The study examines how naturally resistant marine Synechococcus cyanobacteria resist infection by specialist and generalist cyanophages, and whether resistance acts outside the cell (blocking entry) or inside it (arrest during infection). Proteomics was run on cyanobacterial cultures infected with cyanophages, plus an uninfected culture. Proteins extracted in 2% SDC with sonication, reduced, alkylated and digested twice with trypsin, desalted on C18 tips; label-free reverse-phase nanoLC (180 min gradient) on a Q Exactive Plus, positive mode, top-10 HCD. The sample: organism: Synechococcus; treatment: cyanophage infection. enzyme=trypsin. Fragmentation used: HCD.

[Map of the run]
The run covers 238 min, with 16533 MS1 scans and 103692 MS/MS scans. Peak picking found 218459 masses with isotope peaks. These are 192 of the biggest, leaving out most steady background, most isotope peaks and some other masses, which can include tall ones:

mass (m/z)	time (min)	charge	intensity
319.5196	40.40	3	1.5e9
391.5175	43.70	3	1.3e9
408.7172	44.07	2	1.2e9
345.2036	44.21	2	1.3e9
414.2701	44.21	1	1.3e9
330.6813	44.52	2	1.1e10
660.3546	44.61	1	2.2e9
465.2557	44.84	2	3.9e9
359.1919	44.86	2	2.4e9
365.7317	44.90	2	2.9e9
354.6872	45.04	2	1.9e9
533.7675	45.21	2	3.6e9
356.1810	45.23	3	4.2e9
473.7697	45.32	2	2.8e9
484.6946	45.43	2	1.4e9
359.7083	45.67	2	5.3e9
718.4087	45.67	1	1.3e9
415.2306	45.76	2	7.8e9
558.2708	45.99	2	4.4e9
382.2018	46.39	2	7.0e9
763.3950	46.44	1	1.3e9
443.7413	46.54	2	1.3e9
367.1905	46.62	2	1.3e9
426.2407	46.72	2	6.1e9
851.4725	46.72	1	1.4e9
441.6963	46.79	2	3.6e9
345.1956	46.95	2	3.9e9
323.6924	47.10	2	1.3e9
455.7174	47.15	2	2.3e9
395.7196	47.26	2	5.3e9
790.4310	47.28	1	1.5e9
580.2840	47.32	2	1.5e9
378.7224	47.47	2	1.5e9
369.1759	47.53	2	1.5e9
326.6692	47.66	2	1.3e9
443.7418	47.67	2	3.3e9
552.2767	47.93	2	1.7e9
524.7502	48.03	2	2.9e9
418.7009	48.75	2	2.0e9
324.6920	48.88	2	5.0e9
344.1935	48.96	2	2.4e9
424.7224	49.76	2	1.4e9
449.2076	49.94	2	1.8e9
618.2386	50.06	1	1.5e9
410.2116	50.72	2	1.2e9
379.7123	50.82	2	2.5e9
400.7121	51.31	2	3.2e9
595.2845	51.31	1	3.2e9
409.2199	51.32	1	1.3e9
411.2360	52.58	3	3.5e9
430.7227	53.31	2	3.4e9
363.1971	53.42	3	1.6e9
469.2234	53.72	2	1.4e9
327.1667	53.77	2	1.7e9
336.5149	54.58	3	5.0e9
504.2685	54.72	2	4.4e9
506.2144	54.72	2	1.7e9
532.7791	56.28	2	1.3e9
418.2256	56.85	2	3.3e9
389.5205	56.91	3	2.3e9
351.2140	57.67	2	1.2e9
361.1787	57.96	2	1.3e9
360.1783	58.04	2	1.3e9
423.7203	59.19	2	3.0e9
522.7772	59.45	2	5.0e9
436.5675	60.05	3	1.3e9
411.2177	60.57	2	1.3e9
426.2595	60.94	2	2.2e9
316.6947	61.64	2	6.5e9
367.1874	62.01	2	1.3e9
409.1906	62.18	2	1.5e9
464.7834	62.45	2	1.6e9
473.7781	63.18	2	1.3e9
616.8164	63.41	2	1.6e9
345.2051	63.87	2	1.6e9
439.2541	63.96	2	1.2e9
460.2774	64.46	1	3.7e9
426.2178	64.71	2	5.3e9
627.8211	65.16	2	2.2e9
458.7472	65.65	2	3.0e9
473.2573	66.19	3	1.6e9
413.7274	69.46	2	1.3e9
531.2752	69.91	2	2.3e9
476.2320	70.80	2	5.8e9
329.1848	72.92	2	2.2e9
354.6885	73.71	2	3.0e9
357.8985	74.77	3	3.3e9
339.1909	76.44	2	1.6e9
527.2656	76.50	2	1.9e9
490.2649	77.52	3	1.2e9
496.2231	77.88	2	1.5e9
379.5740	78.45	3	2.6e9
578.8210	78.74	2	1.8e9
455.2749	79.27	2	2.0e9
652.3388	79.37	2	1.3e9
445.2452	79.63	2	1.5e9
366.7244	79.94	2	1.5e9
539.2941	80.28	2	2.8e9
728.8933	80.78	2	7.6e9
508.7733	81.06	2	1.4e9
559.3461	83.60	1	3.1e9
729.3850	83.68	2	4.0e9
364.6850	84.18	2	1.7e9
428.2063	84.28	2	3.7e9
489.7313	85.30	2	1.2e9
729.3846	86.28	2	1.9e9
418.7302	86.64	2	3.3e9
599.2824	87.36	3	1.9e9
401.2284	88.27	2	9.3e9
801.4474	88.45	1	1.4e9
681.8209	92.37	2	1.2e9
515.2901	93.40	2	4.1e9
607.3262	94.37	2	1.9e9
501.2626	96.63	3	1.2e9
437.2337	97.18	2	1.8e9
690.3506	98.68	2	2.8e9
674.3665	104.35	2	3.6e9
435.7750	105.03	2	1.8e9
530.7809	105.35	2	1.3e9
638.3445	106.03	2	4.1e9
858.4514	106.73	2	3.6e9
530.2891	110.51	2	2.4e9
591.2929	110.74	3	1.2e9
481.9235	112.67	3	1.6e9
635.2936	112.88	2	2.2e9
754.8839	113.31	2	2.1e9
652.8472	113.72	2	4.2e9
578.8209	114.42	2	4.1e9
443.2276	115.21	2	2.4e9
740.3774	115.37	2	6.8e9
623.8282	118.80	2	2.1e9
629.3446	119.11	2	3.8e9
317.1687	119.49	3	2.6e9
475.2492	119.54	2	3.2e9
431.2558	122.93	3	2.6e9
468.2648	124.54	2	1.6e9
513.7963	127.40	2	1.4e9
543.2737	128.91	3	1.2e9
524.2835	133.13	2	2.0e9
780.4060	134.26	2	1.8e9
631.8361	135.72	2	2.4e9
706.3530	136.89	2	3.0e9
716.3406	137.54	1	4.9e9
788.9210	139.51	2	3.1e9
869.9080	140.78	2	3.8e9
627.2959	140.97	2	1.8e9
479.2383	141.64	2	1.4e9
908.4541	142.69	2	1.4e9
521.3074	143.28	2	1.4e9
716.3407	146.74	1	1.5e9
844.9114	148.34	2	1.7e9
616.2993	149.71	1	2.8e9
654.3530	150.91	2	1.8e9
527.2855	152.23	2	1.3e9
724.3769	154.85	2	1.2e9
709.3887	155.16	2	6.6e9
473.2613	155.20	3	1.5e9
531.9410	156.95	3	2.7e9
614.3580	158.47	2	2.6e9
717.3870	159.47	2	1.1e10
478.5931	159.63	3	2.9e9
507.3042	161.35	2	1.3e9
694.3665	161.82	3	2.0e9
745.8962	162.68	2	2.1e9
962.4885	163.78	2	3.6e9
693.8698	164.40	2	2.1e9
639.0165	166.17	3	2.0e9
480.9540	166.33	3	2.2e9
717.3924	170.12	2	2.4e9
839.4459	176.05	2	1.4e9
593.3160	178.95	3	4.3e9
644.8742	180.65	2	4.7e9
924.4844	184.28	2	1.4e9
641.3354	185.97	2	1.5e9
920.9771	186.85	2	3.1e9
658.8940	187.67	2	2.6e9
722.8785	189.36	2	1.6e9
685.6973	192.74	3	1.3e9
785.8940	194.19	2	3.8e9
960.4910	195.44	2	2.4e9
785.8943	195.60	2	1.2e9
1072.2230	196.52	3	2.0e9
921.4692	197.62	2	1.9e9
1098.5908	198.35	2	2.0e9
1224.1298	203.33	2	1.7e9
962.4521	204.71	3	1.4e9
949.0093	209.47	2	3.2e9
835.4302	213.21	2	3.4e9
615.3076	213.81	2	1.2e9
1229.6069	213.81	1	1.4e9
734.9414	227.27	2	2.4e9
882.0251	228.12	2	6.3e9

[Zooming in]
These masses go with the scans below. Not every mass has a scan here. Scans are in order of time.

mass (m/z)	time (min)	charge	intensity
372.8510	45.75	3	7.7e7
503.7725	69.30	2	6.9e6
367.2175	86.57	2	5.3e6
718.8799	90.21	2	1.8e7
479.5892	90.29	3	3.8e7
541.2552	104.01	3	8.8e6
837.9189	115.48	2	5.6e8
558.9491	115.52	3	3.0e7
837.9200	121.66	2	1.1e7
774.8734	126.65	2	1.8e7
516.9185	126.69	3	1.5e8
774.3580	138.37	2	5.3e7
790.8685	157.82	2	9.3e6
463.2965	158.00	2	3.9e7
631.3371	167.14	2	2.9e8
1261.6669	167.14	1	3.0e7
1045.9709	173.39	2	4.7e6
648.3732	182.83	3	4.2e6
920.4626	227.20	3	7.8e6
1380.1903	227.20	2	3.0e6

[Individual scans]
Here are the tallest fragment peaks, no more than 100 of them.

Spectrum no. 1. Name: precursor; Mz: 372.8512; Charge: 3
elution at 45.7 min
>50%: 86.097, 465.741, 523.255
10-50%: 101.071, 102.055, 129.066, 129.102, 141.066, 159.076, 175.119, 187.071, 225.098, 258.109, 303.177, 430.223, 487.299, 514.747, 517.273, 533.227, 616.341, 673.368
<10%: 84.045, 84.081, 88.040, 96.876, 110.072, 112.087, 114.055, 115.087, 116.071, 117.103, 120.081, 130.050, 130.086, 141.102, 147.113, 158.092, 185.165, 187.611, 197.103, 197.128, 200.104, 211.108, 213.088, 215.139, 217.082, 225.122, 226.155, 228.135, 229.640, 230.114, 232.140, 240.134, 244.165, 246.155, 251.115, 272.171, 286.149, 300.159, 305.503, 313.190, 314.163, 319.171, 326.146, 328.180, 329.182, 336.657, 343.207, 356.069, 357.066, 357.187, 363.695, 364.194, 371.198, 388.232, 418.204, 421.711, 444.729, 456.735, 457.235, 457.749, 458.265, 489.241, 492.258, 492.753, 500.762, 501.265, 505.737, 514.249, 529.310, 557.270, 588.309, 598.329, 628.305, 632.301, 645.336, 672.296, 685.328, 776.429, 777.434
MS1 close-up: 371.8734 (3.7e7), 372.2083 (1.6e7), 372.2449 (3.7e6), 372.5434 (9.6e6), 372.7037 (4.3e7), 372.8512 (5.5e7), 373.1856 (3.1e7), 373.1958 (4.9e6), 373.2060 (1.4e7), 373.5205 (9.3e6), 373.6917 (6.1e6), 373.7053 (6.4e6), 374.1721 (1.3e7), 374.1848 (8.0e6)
Peak assignments:
m/z 84.05: Q-NH3 immonium
m/z 88.04: D immonium
m/z 101.07: Q immonium
m/z 112.09: R-NH3 immonium
m/z 158.09: y1-NH3
m/z 159.08: a2
m/z 175.12: y1
m/z 187.07: b2
m/z 187.61: y3(2+)
m/z 200.10: internal QA
m/z 230.11: a3
m/z 246.16: y2
m/z 258.11: b3
m/z 357.19: y3-NH3
m/z 364.19: y6-NH3(2+)
m/z 421.71: y7-NH3(2+)
m/z 430.22: y7(2+)
m/z 456.74: y8-H2O(2+)
m/z 465.74: y8(2+)
m/z 489.24: y4
m/z 514.25: y9-H2O(2+)
m/z 514.75: y9-NH3(2+)
m/z 523.26: y9(2+)
m/z 588.31: y5
m/z 628.31: b6
Sequence: ADADRVDQAR
Match confidence: confident
Next best: none

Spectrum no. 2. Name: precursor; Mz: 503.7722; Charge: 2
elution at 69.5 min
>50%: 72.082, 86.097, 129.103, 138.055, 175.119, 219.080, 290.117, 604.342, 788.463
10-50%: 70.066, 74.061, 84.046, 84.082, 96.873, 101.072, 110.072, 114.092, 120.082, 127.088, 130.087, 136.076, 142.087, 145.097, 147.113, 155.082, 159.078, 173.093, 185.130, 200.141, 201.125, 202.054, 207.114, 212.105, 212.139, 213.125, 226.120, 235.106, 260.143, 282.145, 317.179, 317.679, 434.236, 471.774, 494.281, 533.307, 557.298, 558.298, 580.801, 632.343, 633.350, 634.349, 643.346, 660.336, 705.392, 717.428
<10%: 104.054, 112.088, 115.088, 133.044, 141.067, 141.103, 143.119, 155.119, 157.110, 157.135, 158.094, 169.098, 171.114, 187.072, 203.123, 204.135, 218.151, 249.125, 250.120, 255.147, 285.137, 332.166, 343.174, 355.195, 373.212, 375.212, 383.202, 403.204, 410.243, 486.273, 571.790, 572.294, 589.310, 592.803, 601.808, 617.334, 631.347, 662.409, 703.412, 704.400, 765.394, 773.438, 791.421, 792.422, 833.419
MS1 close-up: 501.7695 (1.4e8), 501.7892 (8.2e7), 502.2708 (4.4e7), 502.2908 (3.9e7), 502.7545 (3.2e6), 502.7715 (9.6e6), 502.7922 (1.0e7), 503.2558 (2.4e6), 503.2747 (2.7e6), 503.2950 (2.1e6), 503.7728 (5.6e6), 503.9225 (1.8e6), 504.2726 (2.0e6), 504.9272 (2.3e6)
Peak assignments:
m/z 72.08: V immonium
m/z 74.06: T immonium
m/z 86.10: L/I immonium
m/z 104.05: M immonium
m/z 112.09: R-NH3 immonium
m/z 155.08: b2-CH4SO
m/z 157.11: y1-H2O
m/z 158.09: y1-NH3
m/z 175.12: y1
m/z 219.08: b2
m/z 226.12: b3-CH4SO
m/z 290.12: b3
m/z 332.17: internal M[Oxidation]AL
m/z 403.20: b4
m/z 410.24: b5-CH4SO
m/z 434.24: y4
m/z 471.77: parent-CH4SO(2+)
m/z 533.31: y5
m/z 604.34: y6
m/z 717.43: y7
m/z 788.46: y8
Sequence: AM[Oxidation]ALAVTASR
Match confidence: confident
Next best: none

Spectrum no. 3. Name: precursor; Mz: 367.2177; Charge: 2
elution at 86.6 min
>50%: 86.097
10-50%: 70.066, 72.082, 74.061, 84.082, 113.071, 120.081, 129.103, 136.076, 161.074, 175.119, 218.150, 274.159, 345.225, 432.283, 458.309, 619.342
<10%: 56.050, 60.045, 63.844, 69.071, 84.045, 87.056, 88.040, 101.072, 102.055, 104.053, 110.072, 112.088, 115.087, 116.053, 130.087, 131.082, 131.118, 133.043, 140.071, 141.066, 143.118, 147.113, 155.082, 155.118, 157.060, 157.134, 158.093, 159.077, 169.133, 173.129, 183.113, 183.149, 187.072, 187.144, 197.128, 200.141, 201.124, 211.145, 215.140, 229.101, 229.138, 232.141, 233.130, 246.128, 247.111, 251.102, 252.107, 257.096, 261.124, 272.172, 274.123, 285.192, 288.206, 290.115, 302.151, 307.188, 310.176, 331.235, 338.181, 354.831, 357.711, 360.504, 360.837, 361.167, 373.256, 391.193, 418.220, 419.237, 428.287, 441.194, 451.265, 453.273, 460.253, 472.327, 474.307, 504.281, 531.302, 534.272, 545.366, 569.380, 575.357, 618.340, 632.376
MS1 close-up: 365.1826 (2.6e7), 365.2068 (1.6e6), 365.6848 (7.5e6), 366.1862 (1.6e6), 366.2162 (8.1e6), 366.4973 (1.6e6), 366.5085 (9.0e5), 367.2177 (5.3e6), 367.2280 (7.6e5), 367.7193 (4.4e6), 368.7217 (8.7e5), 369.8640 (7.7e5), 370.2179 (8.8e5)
Peak assignments:
m/z 70.07: P immonium
m/z 74.06: a1
m/z 84.08: K-NH3 immonium
m/z 86.10: L/I immonium
m/z 120.08: F immonium
m/z 129.10: y1-H2O
m/z 130.09: y1-NH3
m/z 131.08: a2
m/z 141.07: b2-H2O
m/z 147.11: y1
m/z 159.08: b2
m/z 200.14: y2-H2O
m/z 201.12: y2-NH3
m/z 218.15: y2
m/z 302.15: internal GFP
m/z 331.24: y3
m/z 428.29: y4
m/z 575.36: y5
m/z 632.38: y6
Sequence: TGFPIAK
Match confidence: fairly confident
Next best: none

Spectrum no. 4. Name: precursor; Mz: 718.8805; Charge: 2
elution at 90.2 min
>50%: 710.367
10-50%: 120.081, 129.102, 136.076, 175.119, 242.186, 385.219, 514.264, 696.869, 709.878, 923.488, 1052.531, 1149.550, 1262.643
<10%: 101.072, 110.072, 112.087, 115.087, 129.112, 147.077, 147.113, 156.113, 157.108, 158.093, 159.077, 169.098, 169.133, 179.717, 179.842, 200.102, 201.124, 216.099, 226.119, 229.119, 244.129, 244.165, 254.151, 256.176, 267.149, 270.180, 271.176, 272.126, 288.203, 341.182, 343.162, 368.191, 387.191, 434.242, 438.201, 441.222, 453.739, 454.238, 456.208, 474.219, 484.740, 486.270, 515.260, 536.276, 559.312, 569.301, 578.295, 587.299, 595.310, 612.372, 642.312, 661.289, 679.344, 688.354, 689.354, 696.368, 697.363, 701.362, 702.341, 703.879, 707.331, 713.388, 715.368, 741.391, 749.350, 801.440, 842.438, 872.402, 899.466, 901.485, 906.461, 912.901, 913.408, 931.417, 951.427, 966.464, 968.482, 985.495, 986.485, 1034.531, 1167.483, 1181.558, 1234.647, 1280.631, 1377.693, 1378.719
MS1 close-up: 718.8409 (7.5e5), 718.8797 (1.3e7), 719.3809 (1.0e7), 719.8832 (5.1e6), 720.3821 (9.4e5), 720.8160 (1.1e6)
Peak assignments:
m/z 101.07: Q immonium
m/z 112.09: R-NH3 immonium
m/z 129.11: a1
m/z 136.08: Y immonium
m/z 157.11: y1-H2O
m/z 158.09: y1-NH3
m/z 159.08: internal TG
m/z 175.12: y1
m/z 201.12: internal VT
m/z 229.12: internal VE
m/z 256.18: b2
m/z 271.18: y2-NH3
m/z 288.20: y2
m/z 368.19: b3-NH3
m/z 385.22: b3
m/z 434.24: y3-NH3
m/z 441.22: b8-H2O(2+)
m/z 453.74: y8-NH3(2+)
m/z 454.24: y8-NH3(2+)+i
m/z 484.74: b9-H2O(2+)
m/z 486.27: a4
m/z 514.26: b4
m/z 578.30: y5-NH3
m/z 595.31: y5
m/z 642.31: b5
m/z 679.34: y6-NH3
m/z 696.37: y6
m/z 709.88: parent-H2O(2+)
m/z 710.37: parent-NH3(2+)
m/z 713.39: a6
m/z 741.39: b6
m/z 842.44: b7
m/z 899.47: b8
m/z 906.46: y8-NH3
m/z 923.49: y8
m/z 968.48: b9-H2O
m/z 986.49: b9
m/z 1034.53: y9-H2O
m/z 1052.53: y9
m/z 1149.55: b10
m/z 1181.56: y10
m/z 1234.65: a11
m/z 1262.64: b11
m/z 1280.63: y11
Sequence: RVEEQVTGSYLR
Match confidence: confident
Next best: none

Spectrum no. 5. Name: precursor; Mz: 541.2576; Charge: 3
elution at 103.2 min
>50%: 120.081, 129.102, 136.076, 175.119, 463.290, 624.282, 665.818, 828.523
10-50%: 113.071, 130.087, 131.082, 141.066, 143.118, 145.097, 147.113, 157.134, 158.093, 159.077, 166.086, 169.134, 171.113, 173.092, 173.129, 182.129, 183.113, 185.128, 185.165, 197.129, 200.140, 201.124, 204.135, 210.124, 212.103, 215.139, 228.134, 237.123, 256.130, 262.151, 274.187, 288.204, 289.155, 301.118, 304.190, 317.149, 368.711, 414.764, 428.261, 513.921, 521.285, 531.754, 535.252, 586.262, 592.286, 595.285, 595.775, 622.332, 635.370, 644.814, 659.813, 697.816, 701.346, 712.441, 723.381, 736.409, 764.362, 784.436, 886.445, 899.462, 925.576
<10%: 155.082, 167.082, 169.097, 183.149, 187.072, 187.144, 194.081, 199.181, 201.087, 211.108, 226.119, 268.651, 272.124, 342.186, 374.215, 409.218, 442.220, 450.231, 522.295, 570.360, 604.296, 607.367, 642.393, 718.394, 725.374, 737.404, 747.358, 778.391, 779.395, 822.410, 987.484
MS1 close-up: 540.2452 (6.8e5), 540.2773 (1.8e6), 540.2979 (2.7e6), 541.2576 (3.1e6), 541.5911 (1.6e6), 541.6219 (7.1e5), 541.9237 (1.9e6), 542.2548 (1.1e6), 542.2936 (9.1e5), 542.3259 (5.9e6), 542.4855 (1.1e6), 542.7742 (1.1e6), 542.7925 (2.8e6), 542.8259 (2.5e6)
Peak assignments:
m/z 120.08: F immonium
m/z 158.09: y1-NH3
m/z 175.12: y1
m/z 200.14: a2
m/z 210.12: b2-H2O
m/z 211.11: b2-NH3
m/z 226.12: y3(2+)
m/z 228.13: b2
m/z 535.25: parent-H2O(3+)
m/z 586.26: b10(2+)
m/z 592.29: y10-CH4SO(2+)
m/z 595.78: y9(2+)
m/z 624.28: y10(2+)
m/z 659.81: b11(2+)
m/z 665.82: y11-CH4SO(2+)
m/z 697.82: y11(2+)
m/z 747.36: y12(2+)
Sequence: QVFGNAH[Carbamidomethyl]VM[Oxidation]NFER
Match confidence: tentative
Next best: QVFGNAHVM[Oxidation]NFE[Carbamidomethyl]R, doubtful
Too few site-determining ions to place the modification firmly.

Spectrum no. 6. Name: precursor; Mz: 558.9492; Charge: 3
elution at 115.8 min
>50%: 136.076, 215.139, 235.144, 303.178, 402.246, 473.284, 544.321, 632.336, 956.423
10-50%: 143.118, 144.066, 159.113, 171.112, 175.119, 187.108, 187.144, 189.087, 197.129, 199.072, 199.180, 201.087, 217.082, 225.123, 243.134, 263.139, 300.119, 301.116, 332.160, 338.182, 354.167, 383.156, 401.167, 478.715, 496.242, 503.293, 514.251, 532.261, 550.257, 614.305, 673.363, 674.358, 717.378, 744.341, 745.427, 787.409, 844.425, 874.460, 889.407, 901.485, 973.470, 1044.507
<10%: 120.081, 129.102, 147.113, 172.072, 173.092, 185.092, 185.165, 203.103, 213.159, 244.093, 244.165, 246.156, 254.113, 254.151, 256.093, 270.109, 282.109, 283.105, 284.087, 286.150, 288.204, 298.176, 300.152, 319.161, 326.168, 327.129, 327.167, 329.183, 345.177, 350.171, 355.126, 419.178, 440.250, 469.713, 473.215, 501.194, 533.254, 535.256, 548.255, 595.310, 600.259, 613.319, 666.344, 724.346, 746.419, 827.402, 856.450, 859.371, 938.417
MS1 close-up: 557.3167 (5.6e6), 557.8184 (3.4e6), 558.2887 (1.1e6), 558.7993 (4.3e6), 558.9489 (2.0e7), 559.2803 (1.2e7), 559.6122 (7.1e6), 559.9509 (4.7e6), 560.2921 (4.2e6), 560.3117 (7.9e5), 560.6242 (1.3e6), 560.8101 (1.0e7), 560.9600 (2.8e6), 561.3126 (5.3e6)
Peak assignments:
m/z 175.12: y1
m/z 189.09: a2
m/z 199.07: b2-H2O
m/z 217.08: b2
m/z 246.16: y2
m/z 283.11: internal EGN-H2O
m/z 286.15: y3-NH3
m/z 300.12: b3-H2O
m/z 301.12: internal EGN
m/z 303.18: y3
m/z 401.17: b4-H2O
m/z 402.25: y4
m/z 419.18: b4
m/z 473.28: y5
m/z 514.25: b5-H2O
m/z 532.26: b5
m/z 544.32: y6
m/z 613.32: b6-H2O
m/z 673.36: y7
m/z 787.41: y8
m/z 827.40: y9-NH3
m/z 844.43: y9
m/z 973.47: y10
m/z 1044.51: y11
Sequence: DTTTIVAEGNEAAVGAR
Match confidence: confident
Next best: none

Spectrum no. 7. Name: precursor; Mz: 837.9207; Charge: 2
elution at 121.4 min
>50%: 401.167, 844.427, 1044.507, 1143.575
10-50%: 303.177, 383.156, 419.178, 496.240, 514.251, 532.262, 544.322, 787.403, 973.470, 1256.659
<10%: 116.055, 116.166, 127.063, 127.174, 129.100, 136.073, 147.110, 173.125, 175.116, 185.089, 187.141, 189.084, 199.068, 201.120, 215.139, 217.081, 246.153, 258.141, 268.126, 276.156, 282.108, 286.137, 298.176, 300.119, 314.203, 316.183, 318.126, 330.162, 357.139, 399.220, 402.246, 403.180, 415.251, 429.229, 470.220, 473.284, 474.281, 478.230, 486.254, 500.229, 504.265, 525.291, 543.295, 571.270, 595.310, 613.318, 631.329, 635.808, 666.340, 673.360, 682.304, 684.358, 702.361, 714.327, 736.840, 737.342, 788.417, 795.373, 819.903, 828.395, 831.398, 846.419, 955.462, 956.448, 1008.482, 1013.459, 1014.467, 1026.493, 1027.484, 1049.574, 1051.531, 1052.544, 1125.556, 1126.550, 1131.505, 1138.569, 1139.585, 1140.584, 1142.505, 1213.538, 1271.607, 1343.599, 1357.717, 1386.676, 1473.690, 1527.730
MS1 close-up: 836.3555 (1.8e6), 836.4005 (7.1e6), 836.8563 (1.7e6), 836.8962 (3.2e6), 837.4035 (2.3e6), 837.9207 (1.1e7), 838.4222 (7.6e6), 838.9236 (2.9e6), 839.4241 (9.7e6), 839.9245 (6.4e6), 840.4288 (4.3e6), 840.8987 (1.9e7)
Same neutral mass as scan 6, in a different charge state, but 6 min later. Recurring here: scan 6's y4, y5, y6, y7, y8, y9, y10 and y11.
Peak assignments:
m/z 175.12: y1
m/z 189.08: a2
m/z 199.07: b2-H2O
m/z 215.14: internal TI
m/z 217.08: b2
m/z 246.15: y2
m/z 300.12: b3-H2O
m/z 303.18: y3
m/z 318.13: b3
m/z 401.17: b4-H2O
m/z 402.25: y4
m/z 419.18: b4
m/z 473.28: y5
m/z 478.23: y10-H2O(2+)
m/z 504.27: a5
m/z 514.25: b5-H2O
m/z 532.26: b5
m/z 544.32: y6
m/z 613.32: b6-H2O
m/z 631.33: b6
m/z 673.36: y7
m/z 684.36: b7-H2O
m/z 702.36: b7
m/z 787.40: y8
m/z 831.40: b8
m/z 844.43: y9
m/z 955.46: y10-H2O
m/z 956.45: y10-NH3
m/z 973.47: y10
m/z 1026.49: y11-H2O
m/z 1027.48: y11-NH3
m/z 1044.51: y11
m/z 1125.56: y12-H2O
m/z 1126.55: y12-NH3
m/z 1131.51: b11
m/z 1143.58: y12
m/z 1256.66: y13
m/z 1357.72: y14
Sequence: DTTTIVAEGNEAAVGAR
Match confidence: confident
Next best: none

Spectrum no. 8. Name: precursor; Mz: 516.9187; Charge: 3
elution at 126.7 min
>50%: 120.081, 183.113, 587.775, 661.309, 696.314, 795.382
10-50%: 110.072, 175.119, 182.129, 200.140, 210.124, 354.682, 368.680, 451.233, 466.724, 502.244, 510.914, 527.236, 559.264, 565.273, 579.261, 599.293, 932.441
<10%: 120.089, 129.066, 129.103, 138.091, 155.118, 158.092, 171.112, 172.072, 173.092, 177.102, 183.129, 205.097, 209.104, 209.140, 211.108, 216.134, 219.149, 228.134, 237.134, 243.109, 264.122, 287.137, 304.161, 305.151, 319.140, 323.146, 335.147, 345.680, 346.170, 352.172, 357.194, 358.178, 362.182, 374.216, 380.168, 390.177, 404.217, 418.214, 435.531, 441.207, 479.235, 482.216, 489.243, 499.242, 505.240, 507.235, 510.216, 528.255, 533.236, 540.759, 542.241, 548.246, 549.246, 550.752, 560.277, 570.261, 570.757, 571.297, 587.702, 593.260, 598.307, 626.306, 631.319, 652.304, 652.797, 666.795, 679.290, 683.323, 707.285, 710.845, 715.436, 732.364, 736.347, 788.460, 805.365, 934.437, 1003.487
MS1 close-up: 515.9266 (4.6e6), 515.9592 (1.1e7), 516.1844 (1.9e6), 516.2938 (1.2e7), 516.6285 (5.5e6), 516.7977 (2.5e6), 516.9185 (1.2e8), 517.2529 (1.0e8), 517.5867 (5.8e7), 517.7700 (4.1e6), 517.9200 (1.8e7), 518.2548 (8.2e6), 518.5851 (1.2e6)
Peak assignments:
m/z 110.07: H immonium
m/z 120.08: F immonium
m/z 158.09: y1-NH3
m/z 172.07: internal GN
m/z 175.12: y1
m/z 177.10: internal FG-CO
m/z 200.14: a2
m/z 205.10: internal FG
m/z 209.10: internal AH
m/z 209.14: internal HV-CO
m/z 210.12: b2-H2O
m/z 211.11: b2-NH3
m/z 228.13: b2
m/z 237.13: internal HV
m/z 243.11: internal GNA
m/z 287.14: y2-NH3
m/z 304.16: y2
m/z 319.14: internal FGN
m/z 323.15: internal NAH
m/z 357.19: b3-H2O
m/z 358.18: b3-NH3
m/z 368.68: b7-H2O(2+)
m/z 380.17: internal GNAH
m/z 390.18: internal FGNA
m/z 418.21: b8-H2O(2+)
m/z 441.21: y11(3+)
m/z 451.23: y3
m/z 466.72: y7(2+)
m/z 482.22: internal HVMN
m/z 502.24: y8(2+)
m/z 510.91: parent-H2O(3+)
m/z 528.26: b5-H2O
m/z 540.76: b10-H2O(2+)
m/z 548.25: y4-NH3
m/z 550.75: y9-NH3(2+)
m/z 559.26: y9(2+)
m/z 565.27: y4
m/z 579.26: y10-NH3(2+)
m/z 587.78: y10(2+)
m/z 599.29: b6-H2O
m/z 652.30: y11-H2O(2+)
m/z 652.80: y11-NH3(2+)
m/z 661.31: y11(2+)
m/z 679.29: y5-NH3
m/z 696.31: y5
m/z 710.85: y12(2+)
m/z 736.35: b7-H2O
m/z 795.38: y6
m/z 932.44: y7
m/z 1003.49: y8
Sequence: QVFGNAHVMNFER
Match confidence: confident
Next best: none

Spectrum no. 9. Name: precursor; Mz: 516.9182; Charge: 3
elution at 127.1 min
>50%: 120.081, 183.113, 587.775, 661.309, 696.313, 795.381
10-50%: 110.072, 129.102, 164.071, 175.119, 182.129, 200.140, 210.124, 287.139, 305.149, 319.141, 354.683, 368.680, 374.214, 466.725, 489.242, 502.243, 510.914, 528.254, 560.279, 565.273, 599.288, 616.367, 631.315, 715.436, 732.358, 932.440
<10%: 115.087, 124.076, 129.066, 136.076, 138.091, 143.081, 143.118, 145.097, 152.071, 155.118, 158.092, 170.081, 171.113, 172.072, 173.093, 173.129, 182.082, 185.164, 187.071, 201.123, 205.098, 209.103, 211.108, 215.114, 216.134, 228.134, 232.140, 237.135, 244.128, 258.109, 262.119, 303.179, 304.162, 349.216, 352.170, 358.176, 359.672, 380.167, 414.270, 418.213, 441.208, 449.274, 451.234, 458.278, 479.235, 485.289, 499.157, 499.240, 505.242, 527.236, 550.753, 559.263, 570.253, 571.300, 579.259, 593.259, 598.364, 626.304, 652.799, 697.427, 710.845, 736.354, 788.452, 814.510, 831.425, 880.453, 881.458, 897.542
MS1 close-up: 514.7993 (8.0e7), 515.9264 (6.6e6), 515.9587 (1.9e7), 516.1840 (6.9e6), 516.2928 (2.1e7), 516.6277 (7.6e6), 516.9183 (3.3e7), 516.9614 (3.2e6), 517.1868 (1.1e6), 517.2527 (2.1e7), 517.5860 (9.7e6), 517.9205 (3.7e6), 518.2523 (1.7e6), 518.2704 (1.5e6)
Same precursor as scan 8 and at about the same time. Shared peaks include scan 8's y7, y7(2+), y8(2+), y9(2+), y10(2+), y11(2+), y11(3+) and y12(2+).
Peak assignments:
m/z 110.07: H immonium
m/z 120.08: F immonium
m/z 158.09: y1-NH3
m/z 172.07: internal GN
m/z 175.12: y1
m/z 200.14: a2
m/z 205.10: internal FG
m/z 209.10: internal AH
m/z 210.12: b2-H2O
m/z 211.11: b2-NH3
m/z 228.13: b2
m/z 237.14: internal HV
m/z 262.12: internal NF
m/z 304.16: y2
m/z 319.14: internal FGN
m/z 358.18: b3-NH3
m/z 368.68: b7-H2O(2+)
m/z 380.17: internal GNAH
m/z 418.21: b8-H2O(2+)
m/z 441.21: y11(3+)
m/z 451.23: y3
m/z 466.73: y7(2+)
m/z 502.24: y8(2+)
m/z 510.91: parent-H2O(3+)
m/z 528.25: b5-H2O
m/z 550.75: y9-NH3(2+)
m/z 559.26: y9(2+)
m/z 565.27: y4
m/z 579.26: y10-NH3(2+)
m/z 587.78: y10(2+)
m/z 599.29: b6-H2O
m/z 652.80: y11-NH3(2+)
m/z 661.31: y11(2+)
m/z 696.31: y5
m/z 710.85: y12(2+)
m/z 736.35: b7-H2O
m/z 795.38: y6
m/z 932.44: y7
Sequence: QVFGNAHVMNFER
Match confidence: confident
Next best: none

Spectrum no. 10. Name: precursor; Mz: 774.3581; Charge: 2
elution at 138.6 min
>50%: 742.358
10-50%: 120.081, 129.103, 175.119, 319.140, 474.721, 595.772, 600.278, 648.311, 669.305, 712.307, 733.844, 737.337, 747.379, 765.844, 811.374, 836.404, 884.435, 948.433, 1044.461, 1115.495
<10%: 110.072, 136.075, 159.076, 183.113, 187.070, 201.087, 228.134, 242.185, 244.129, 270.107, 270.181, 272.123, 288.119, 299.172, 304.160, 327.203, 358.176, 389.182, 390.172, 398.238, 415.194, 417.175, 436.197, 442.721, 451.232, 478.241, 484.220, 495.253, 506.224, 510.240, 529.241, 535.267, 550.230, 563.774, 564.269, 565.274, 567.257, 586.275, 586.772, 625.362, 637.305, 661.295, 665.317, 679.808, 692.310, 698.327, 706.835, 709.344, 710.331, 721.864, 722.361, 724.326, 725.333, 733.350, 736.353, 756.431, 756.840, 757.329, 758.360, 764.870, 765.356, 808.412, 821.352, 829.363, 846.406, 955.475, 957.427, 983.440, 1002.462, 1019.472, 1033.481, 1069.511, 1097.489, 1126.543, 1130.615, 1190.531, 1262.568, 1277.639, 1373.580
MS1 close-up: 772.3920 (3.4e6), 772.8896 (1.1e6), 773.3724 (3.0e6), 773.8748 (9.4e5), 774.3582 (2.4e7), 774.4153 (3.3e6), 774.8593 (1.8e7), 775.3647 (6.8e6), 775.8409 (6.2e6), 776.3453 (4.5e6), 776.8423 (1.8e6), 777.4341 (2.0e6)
Compared with scan 9, this peptide measures about 1.03 Da lighter. Shared peaks include scan 9's y1, y2, y3 and y4.
Peak assignments:
m/z 110.07: H immonium
m/z 120.08: F immonium
m/z 175.12: y1
m/z 183.11: a2
m/z 304.16: y2
m/z 319.14: internal FGN
m/z 358.18: b3
m/z 415.19: b4
m/z 442.72: y7-CH4SO(2+)
m/z 451.23: y3
m/z 474.72: y7(2+)
m/z 478.24: y8-CH4SO(2+)
m/z 510.24: y8(2+)
m/z 529.24: b5
m/z 563.77: y10-CH4SO(2+)
m/z 565.27: y4
m/z 567.26: y9(2+)
m/z 586.77: y10-H2O(2+)
m/z 595.77: y10(2+)
m/z 600.28: b6
m/z 637.31: y11-CH4SO(2+)
m/z 648.31: y5-CH4SO
m/z 669.31: y11(2+)
m/z 709.34: a7
m/z 710.33: y12-NH3(2+)
m/z 712.31: y5
m/z 737.34: b7
m/z 742.36: parent-CH4SO(2+)
m/z 747.38: y6-CH4SO
m/z 765.36: parent-H2O(2+)
m/z 765.84: parent-NH3(2+)
m/z 808.41: a8
m/z 811.37: y6
m/z 836.40: b8
m/z 884.44: y7-CH4SO
m/z 948.43: y7
m/z 955.48: y8-CH4SO
m/z 983.44: b9
m/z 1019.47: y8
m/z 1033.48: b10-CH4SO
m/z 1069.51: y9-CH4SO
m/z 1097.49: b10
m/z 1115.50: y9-H2O
m/z 1126.54: y10-CH4SO
m/z 1190.53: y10
m/z 1373.58: b12
Sequence: [Gln->pyro-Glu]-QVFGNAHVM[Oxidation]NFER
Match confidence: confident
Next best: none
Probable second peptide in the scan: DATFASQMYVTC[Carbamidomethyl]R (2+, m/z 775.34): b2 187.07, b3 288.12, y3 436.20, b5 506.22, y4 535.27, y5 698.33, y7 957.43, y8 1044.46, y10 1262.57

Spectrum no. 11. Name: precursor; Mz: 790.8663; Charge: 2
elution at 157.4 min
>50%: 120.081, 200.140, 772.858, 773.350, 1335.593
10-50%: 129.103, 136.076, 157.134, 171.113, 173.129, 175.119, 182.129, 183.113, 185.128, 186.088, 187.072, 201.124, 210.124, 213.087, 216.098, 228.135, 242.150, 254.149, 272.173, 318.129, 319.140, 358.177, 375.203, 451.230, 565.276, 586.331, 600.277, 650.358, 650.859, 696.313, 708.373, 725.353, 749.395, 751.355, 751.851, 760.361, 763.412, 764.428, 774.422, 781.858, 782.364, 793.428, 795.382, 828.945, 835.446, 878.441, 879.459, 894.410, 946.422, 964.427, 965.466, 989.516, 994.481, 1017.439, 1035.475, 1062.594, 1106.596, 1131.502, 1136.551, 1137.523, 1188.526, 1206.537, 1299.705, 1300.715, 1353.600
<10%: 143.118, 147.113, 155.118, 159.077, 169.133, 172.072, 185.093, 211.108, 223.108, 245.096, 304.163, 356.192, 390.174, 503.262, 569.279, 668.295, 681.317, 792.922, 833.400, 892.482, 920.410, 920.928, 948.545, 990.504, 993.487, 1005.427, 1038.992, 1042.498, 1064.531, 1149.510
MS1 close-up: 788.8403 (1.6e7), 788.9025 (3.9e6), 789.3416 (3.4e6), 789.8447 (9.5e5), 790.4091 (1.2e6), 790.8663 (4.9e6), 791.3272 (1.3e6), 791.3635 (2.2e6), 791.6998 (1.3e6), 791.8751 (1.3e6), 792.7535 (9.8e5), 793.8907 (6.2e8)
Peak assignments: none made
Sequence: unknown

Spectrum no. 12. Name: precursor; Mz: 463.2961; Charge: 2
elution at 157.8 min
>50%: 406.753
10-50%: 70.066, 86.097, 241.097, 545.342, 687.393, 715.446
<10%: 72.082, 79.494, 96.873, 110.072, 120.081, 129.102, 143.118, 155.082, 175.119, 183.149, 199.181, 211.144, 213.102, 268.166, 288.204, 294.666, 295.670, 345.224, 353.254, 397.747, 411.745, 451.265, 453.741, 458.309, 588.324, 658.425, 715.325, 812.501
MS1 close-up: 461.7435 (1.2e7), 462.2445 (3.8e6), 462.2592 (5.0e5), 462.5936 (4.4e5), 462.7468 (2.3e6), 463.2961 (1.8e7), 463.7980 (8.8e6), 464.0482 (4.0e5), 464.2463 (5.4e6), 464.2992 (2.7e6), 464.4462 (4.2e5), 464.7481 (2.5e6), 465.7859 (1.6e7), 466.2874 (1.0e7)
Peak assignments:
m/z 70.07: P immonium
m/z 86.10: L/I immonium
m/z 155.08: internal PG
m/z 175.12: y1
m/z 183.15: a2
m/z 211.14: b2
m/z 268.17: b3
m/z 288.20: y2
m/z 345.22: y3
m/z 397.75: y8-H2O(2+)
m/z 406.75: y8(2+)
m/z 458.31: y4
m/z 545.34: y5
m/z 658.43: y6
m/z 715.45: y7
m/z 812.50: y8
Sequence: LPGLSLGLR
Match confidence: confident
Next best: none

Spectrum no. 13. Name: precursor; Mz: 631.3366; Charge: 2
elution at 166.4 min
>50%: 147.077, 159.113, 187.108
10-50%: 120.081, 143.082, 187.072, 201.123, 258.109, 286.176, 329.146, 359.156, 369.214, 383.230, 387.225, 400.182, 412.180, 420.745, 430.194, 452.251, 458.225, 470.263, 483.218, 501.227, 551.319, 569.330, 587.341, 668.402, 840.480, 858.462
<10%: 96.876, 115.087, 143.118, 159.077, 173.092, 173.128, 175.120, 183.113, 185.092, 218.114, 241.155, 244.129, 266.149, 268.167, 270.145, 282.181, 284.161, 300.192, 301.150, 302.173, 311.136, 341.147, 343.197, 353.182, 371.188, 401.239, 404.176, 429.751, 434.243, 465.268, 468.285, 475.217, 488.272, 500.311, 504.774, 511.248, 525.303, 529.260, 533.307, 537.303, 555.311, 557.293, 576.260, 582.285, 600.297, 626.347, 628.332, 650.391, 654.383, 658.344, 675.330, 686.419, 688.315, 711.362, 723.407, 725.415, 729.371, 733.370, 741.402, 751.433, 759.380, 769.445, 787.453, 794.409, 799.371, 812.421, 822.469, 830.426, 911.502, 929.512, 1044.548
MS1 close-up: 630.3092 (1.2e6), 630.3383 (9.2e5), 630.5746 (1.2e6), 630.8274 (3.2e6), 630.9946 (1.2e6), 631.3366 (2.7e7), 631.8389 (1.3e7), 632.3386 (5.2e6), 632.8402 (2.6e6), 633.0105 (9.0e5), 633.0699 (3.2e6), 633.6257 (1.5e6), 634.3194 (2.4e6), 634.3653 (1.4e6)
Peak assignments:
m/z 115.09: internal AA-CO
m/z 143.08: internal AA
m/z 147.08: y2
m/z 159.08: internal AD-CO
m/z 159.11: a2
m/z 173.09: internal TA
m/z 173.13: internal VT-CO
m/z 183.11: internal VT-H2O
m/z 187.07: internal AD
m/z 187.11: b2
m/z 201.12: internal VT
m/z 218.11: y3
m/z 244.13: internal TAA
m/z 258.11: internal AAD
m/z 268.17: b3-H2O
m/z 282.18: internal VVT-H2O
m/z 284.16: internal VTT-H2O
m/z 286.18: b3
m/z 300.19: internal VVT
m/z 302.17: internal VTT
m/z 329.15: internal AADA
m/z 343.20: internal VTAA
m/z 359.16: internal TAAD
m/z 369.21: b4-H2O
m/z 387.23: b4
m/z 401.24: internal VVTT
m/z 404.18: y5
m/z 470.26: b5-H2O
m/z 475.22: y6
m/z 488.27: b5
m/z 569.33: b6-H2O
m/z 576.26: y7
m/z 587.34: b6
m/z 668.40: b7-H2O
m/z 675.33: y8
m/z 686.42: b7
m/z 769.45: b8-H2O
m/z 787.45: b8
m/z 840.48: b9-H2O
m/z 1044.55: b11
Sequence: SVVTTVVTAADAAG
Match confidence: confident
Next best: none

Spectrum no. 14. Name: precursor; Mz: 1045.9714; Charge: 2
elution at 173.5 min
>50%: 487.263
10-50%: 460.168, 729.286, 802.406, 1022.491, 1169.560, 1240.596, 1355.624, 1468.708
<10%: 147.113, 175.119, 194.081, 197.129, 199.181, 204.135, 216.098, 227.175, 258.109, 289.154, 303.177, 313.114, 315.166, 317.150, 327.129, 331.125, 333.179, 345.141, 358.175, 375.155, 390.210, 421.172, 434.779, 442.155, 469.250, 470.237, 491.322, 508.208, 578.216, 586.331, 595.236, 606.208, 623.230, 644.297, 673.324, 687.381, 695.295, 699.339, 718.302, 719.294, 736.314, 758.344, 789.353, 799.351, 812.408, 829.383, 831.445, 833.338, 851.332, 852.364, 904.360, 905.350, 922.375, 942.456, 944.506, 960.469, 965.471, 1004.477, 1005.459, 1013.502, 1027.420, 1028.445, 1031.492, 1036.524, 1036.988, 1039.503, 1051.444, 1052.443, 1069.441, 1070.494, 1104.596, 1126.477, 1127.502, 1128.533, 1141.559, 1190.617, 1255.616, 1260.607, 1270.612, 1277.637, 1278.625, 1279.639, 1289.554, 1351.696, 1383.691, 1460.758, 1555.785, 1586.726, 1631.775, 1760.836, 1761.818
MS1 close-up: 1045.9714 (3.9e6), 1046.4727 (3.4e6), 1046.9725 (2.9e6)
Peak assignments:
m/z 175.12: y1
m/z 197.13: internal VP
m/z 216.10: internal SQ
m/z 258.11: internal QE
m/z 303.18: y2
m/z 313.11: b3-H2O
m/z 327.13: internal SQE-H2O
m/z 331.13: b3
m/z 345.14: internal SQE
m/z 390.21: y3
m/z 421.17: internal QEY
m/z 442.16: b4-H2O
m/z 460.17: b4
m/z 469.25: y4-H2O
m/z 470.24: y4-NH3
m/z 487.26: y4
m/z 508.21: internal SQEY
m/z 586.33: y5
m/z 595.24: a5
m/z 606.21: b5-NH3
m/z 623.23: b5
m/z 687.38: y6
m/z 718.30: b6-H2O
m/z 719.29: b6-NH3
m/z 736.31: b6
m/z 802.41: y7
m/z 833.34: b7-H2O
m/z 904.36: b8-H2O
m/z 905.35: b8-NH3
m/z 922.38: b8
m/z 965.47: y8
m/z 1004.48: y9-H2O
m/z 1005.46: y9-NH3
m/z 1022.49: y9
m/z 1051.44: b9-H2O
m/z 1052.44: b9-H2O+i
m/z 1069.44: b9
m/z 1126.48: b10
m/z 1169.56: y10
m/z 1240.60: y11
m/z 1355.62: y12
m/z 1468.71: y13
m/z 1631.78: y14
Sequence: DSQEYLDAFGYDTVPSQR
Match confidence: confident
Next best: none

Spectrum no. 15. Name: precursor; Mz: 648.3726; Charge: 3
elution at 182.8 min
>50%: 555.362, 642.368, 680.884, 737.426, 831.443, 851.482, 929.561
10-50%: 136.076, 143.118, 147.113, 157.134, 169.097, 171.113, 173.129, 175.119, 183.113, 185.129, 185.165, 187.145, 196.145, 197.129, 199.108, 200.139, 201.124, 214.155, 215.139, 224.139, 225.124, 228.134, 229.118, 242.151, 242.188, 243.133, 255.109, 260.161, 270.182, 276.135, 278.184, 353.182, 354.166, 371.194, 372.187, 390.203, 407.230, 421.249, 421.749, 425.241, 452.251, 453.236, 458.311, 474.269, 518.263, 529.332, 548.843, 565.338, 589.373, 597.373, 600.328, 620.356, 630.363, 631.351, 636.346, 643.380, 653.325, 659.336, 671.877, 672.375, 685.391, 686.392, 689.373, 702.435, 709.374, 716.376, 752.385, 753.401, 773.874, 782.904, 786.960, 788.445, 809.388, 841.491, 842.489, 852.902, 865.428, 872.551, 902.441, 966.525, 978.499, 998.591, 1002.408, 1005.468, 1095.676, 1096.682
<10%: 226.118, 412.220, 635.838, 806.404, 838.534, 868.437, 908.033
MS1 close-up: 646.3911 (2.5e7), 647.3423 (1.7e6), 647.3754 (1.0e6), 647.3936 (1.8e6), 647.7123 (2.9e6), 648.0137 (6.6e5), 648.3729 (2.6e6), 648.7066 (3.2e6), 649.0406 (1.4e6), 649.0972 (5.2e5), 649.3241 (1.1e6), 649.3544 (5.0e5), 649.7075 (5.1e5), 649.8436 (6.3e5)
Peak assignments:
m/z 143.12: internal GL-CO
m/z 157.13: internal AL-CO
m/z 169.10: internal PA
m/z 171.11: internal GL
m/z 175.12: y1
m/z 185.13: internal AL
m/z 187.15: internal IT-CO
m/z 197.13: internal IT-H2O
m/z 201.12: internal EV-CO
m/z 214.16: a2
m/z 215.14: internal IT
m/z 224.14: b2-H2O
m/z 225.12: b2-NH3
m/z 228.13: internal GGL
m/z 229.12: internal EV
m/z 242.15: b2
m/z 243.13: internal LE
m/z 278.18: y5(2+)
m/z 353.18: b3-H2O
m/z 354.17: b3-NH3
m/z 371.19: b3
m/z 452.25: b4-H2O
m/z 453.24: b4-NH3
m/z 458.31: y4
m/z 529.33: y10(2+)
m/z 555.36: y5
m/z 565.34: b5-H2O
m/z 630.36: y12(2+)
m/z 642.37: parent-H2O(3+)
m/z 671.88: y13-H2O(2+)
m/z 672.38: y13-NH3(2+)
m/z 680.88: y13(2+)
m/z 702.44: y6
m/z 737.43: y14(2+)
m/z 786.96: y15(2+)
m/z 842.49: y16-H2O(2+)
m/z 851.48: y16(2+)
m/z 868.44: b8-H2O
m/z 908.03: y17(2+)
m/z 929.56: y9
Sequence: QLEVITSDKGGLFPALVR
Match confidence: confident
Next best: none

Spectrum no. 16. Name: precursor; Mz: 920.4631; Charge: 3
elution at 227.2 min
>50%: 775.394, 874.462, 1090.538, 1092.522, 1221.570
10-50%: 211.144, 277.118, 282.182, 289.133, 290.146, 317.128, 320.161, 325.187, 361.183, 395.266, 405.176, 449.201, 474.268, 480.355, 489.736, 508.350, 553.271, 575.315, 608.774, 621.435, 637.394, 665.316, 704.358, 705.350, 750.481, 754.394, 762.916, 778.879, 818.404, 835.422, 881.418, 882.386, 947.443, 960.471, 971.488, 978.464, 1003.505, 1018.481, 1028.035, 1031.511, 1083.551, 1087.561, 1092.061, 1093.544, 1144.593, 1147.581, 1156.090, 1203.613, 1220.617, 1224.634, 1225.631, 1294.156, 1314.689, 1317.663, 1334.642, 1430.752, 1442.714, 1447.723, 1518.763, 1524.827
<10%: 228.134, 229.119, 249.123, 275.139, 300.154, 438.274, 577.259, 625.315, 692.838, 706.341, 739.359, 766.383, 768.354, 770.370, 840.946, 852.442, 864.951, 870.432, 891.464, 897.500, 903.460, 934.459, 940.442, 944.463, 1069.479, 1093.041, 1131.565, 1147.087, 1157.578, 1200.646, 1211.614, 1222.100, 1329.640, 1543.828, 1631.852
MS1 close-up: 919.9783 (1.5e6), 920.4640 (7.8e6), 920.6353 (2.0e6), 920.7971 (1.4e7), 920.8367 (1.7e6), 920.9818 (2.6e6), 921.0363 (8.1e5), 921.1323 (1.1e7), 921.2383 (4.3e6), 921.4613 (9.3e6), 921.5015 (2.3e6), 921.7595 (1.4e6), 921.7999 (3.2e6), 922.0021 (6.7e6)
Peak assignments:
m/z 228.13: internal LN
m/z 229.12: internal EV
m/z 249.12: internal FE-CO
m/z 277.12: internal FE
m/z 290.15: y2
m/z 300.15: internal EVA
m/z 320.16: b3
m/z 361.18: y3
m/z 405.18: internal FEQ
m/z 449.20: b4
m/z 474.27: y4
m/z 575.32: y5
m/z 577.26: b5
m/z 608.77: b10(2+)
m/z 665.32: b11(2+)
m/z 704.36: y6
m/z 770.37: b13-NH3(2+)
m/z 775.39: y7
m/z 778.88: b13(2+)
m/z 818.40: b7
m/z 835.42: b14(2+)
m/z 840.95: y15(2+)
m/z 870.43: b15-NH3(2+)
m/z 874.46: y8
m/z 934.46: b16-H2O(2+)
m/z 971.49: y17(2+)
m/z 1003.51: y9
m/z 1028.04: y18(2+)
m/z 1083.55: y19-NH3(2+)
m/z 1090.54: y10
m/z 1092.06: y19(2+)
m/z 1093.04: b19(2+)
m/z 1093.54: b19(2+)+i
m/z 1147.09: y20-H2O(2+)
m/z 1147.58: y20-NH3(2+)
m/z 1156.09: y20(2+)
m/z 1203.61: y11
m/z 1211.61: y21-H2O(2+)
m/z 1220.62: y21(2+)
m/z 1294.16: y22(2+)
m/z 1317.66: y12
m/z 1430.75: y13
m/z 1442.71: b12
m/z 1543.83: y14
Sequence: TAFEQQLC[Carbamidomethyl]THLLNLSEVAETLADR
Match confidence: confident
Next best: none

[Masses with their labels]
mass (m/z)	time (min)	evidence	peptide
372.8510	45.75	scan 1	ADADRVDQAR
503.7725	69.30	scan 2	AM[Oxidation]ALAVTASR
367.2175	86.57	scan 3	TGFPIAK
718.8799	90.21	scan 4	RVEEQVTGSYLR
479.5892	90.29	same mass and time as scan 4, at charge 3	RVEEQVTGSYLR
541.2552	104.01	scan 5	QVFGNAH[Carbamidomethyl]VM[Oxidation]NFER (uncertain)
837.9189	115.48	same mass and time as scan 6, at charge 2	DTTTIVAEGNEAAVGAR
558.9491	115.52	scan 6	DTTTIVAEGNEAAVGAR
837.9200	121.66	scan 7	DTTTIVAEGNEAAVGAR
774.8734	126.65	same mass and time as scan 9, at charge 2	QVFGNAHVMNFER
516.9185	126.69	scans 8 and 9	QVFGNAHVMNFER
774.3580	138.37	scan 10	[Gln->pyro-Glu]-QVFGNAHVM[Oxidation]NFER
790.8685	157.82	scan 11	unassigned
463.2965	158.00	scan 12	LPGLSLGLR
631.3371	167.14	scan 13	SVVTTVVTAADAAG
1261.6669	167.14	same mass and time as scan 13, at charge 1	SVVTTVVTAADAAG
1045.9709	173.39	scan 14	DSQEYLDAFGYDTVPSQR
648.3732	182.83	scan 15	QLEVITSDKGGLFPALVR
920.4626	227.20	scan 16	TAFEQQLC[Carbamidomethyl]THLLNLSEVAETLADR
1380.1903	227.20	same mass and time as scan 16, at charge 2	TAFEQQLC[Carbamidomethyl]THLLNLSEVAETLADR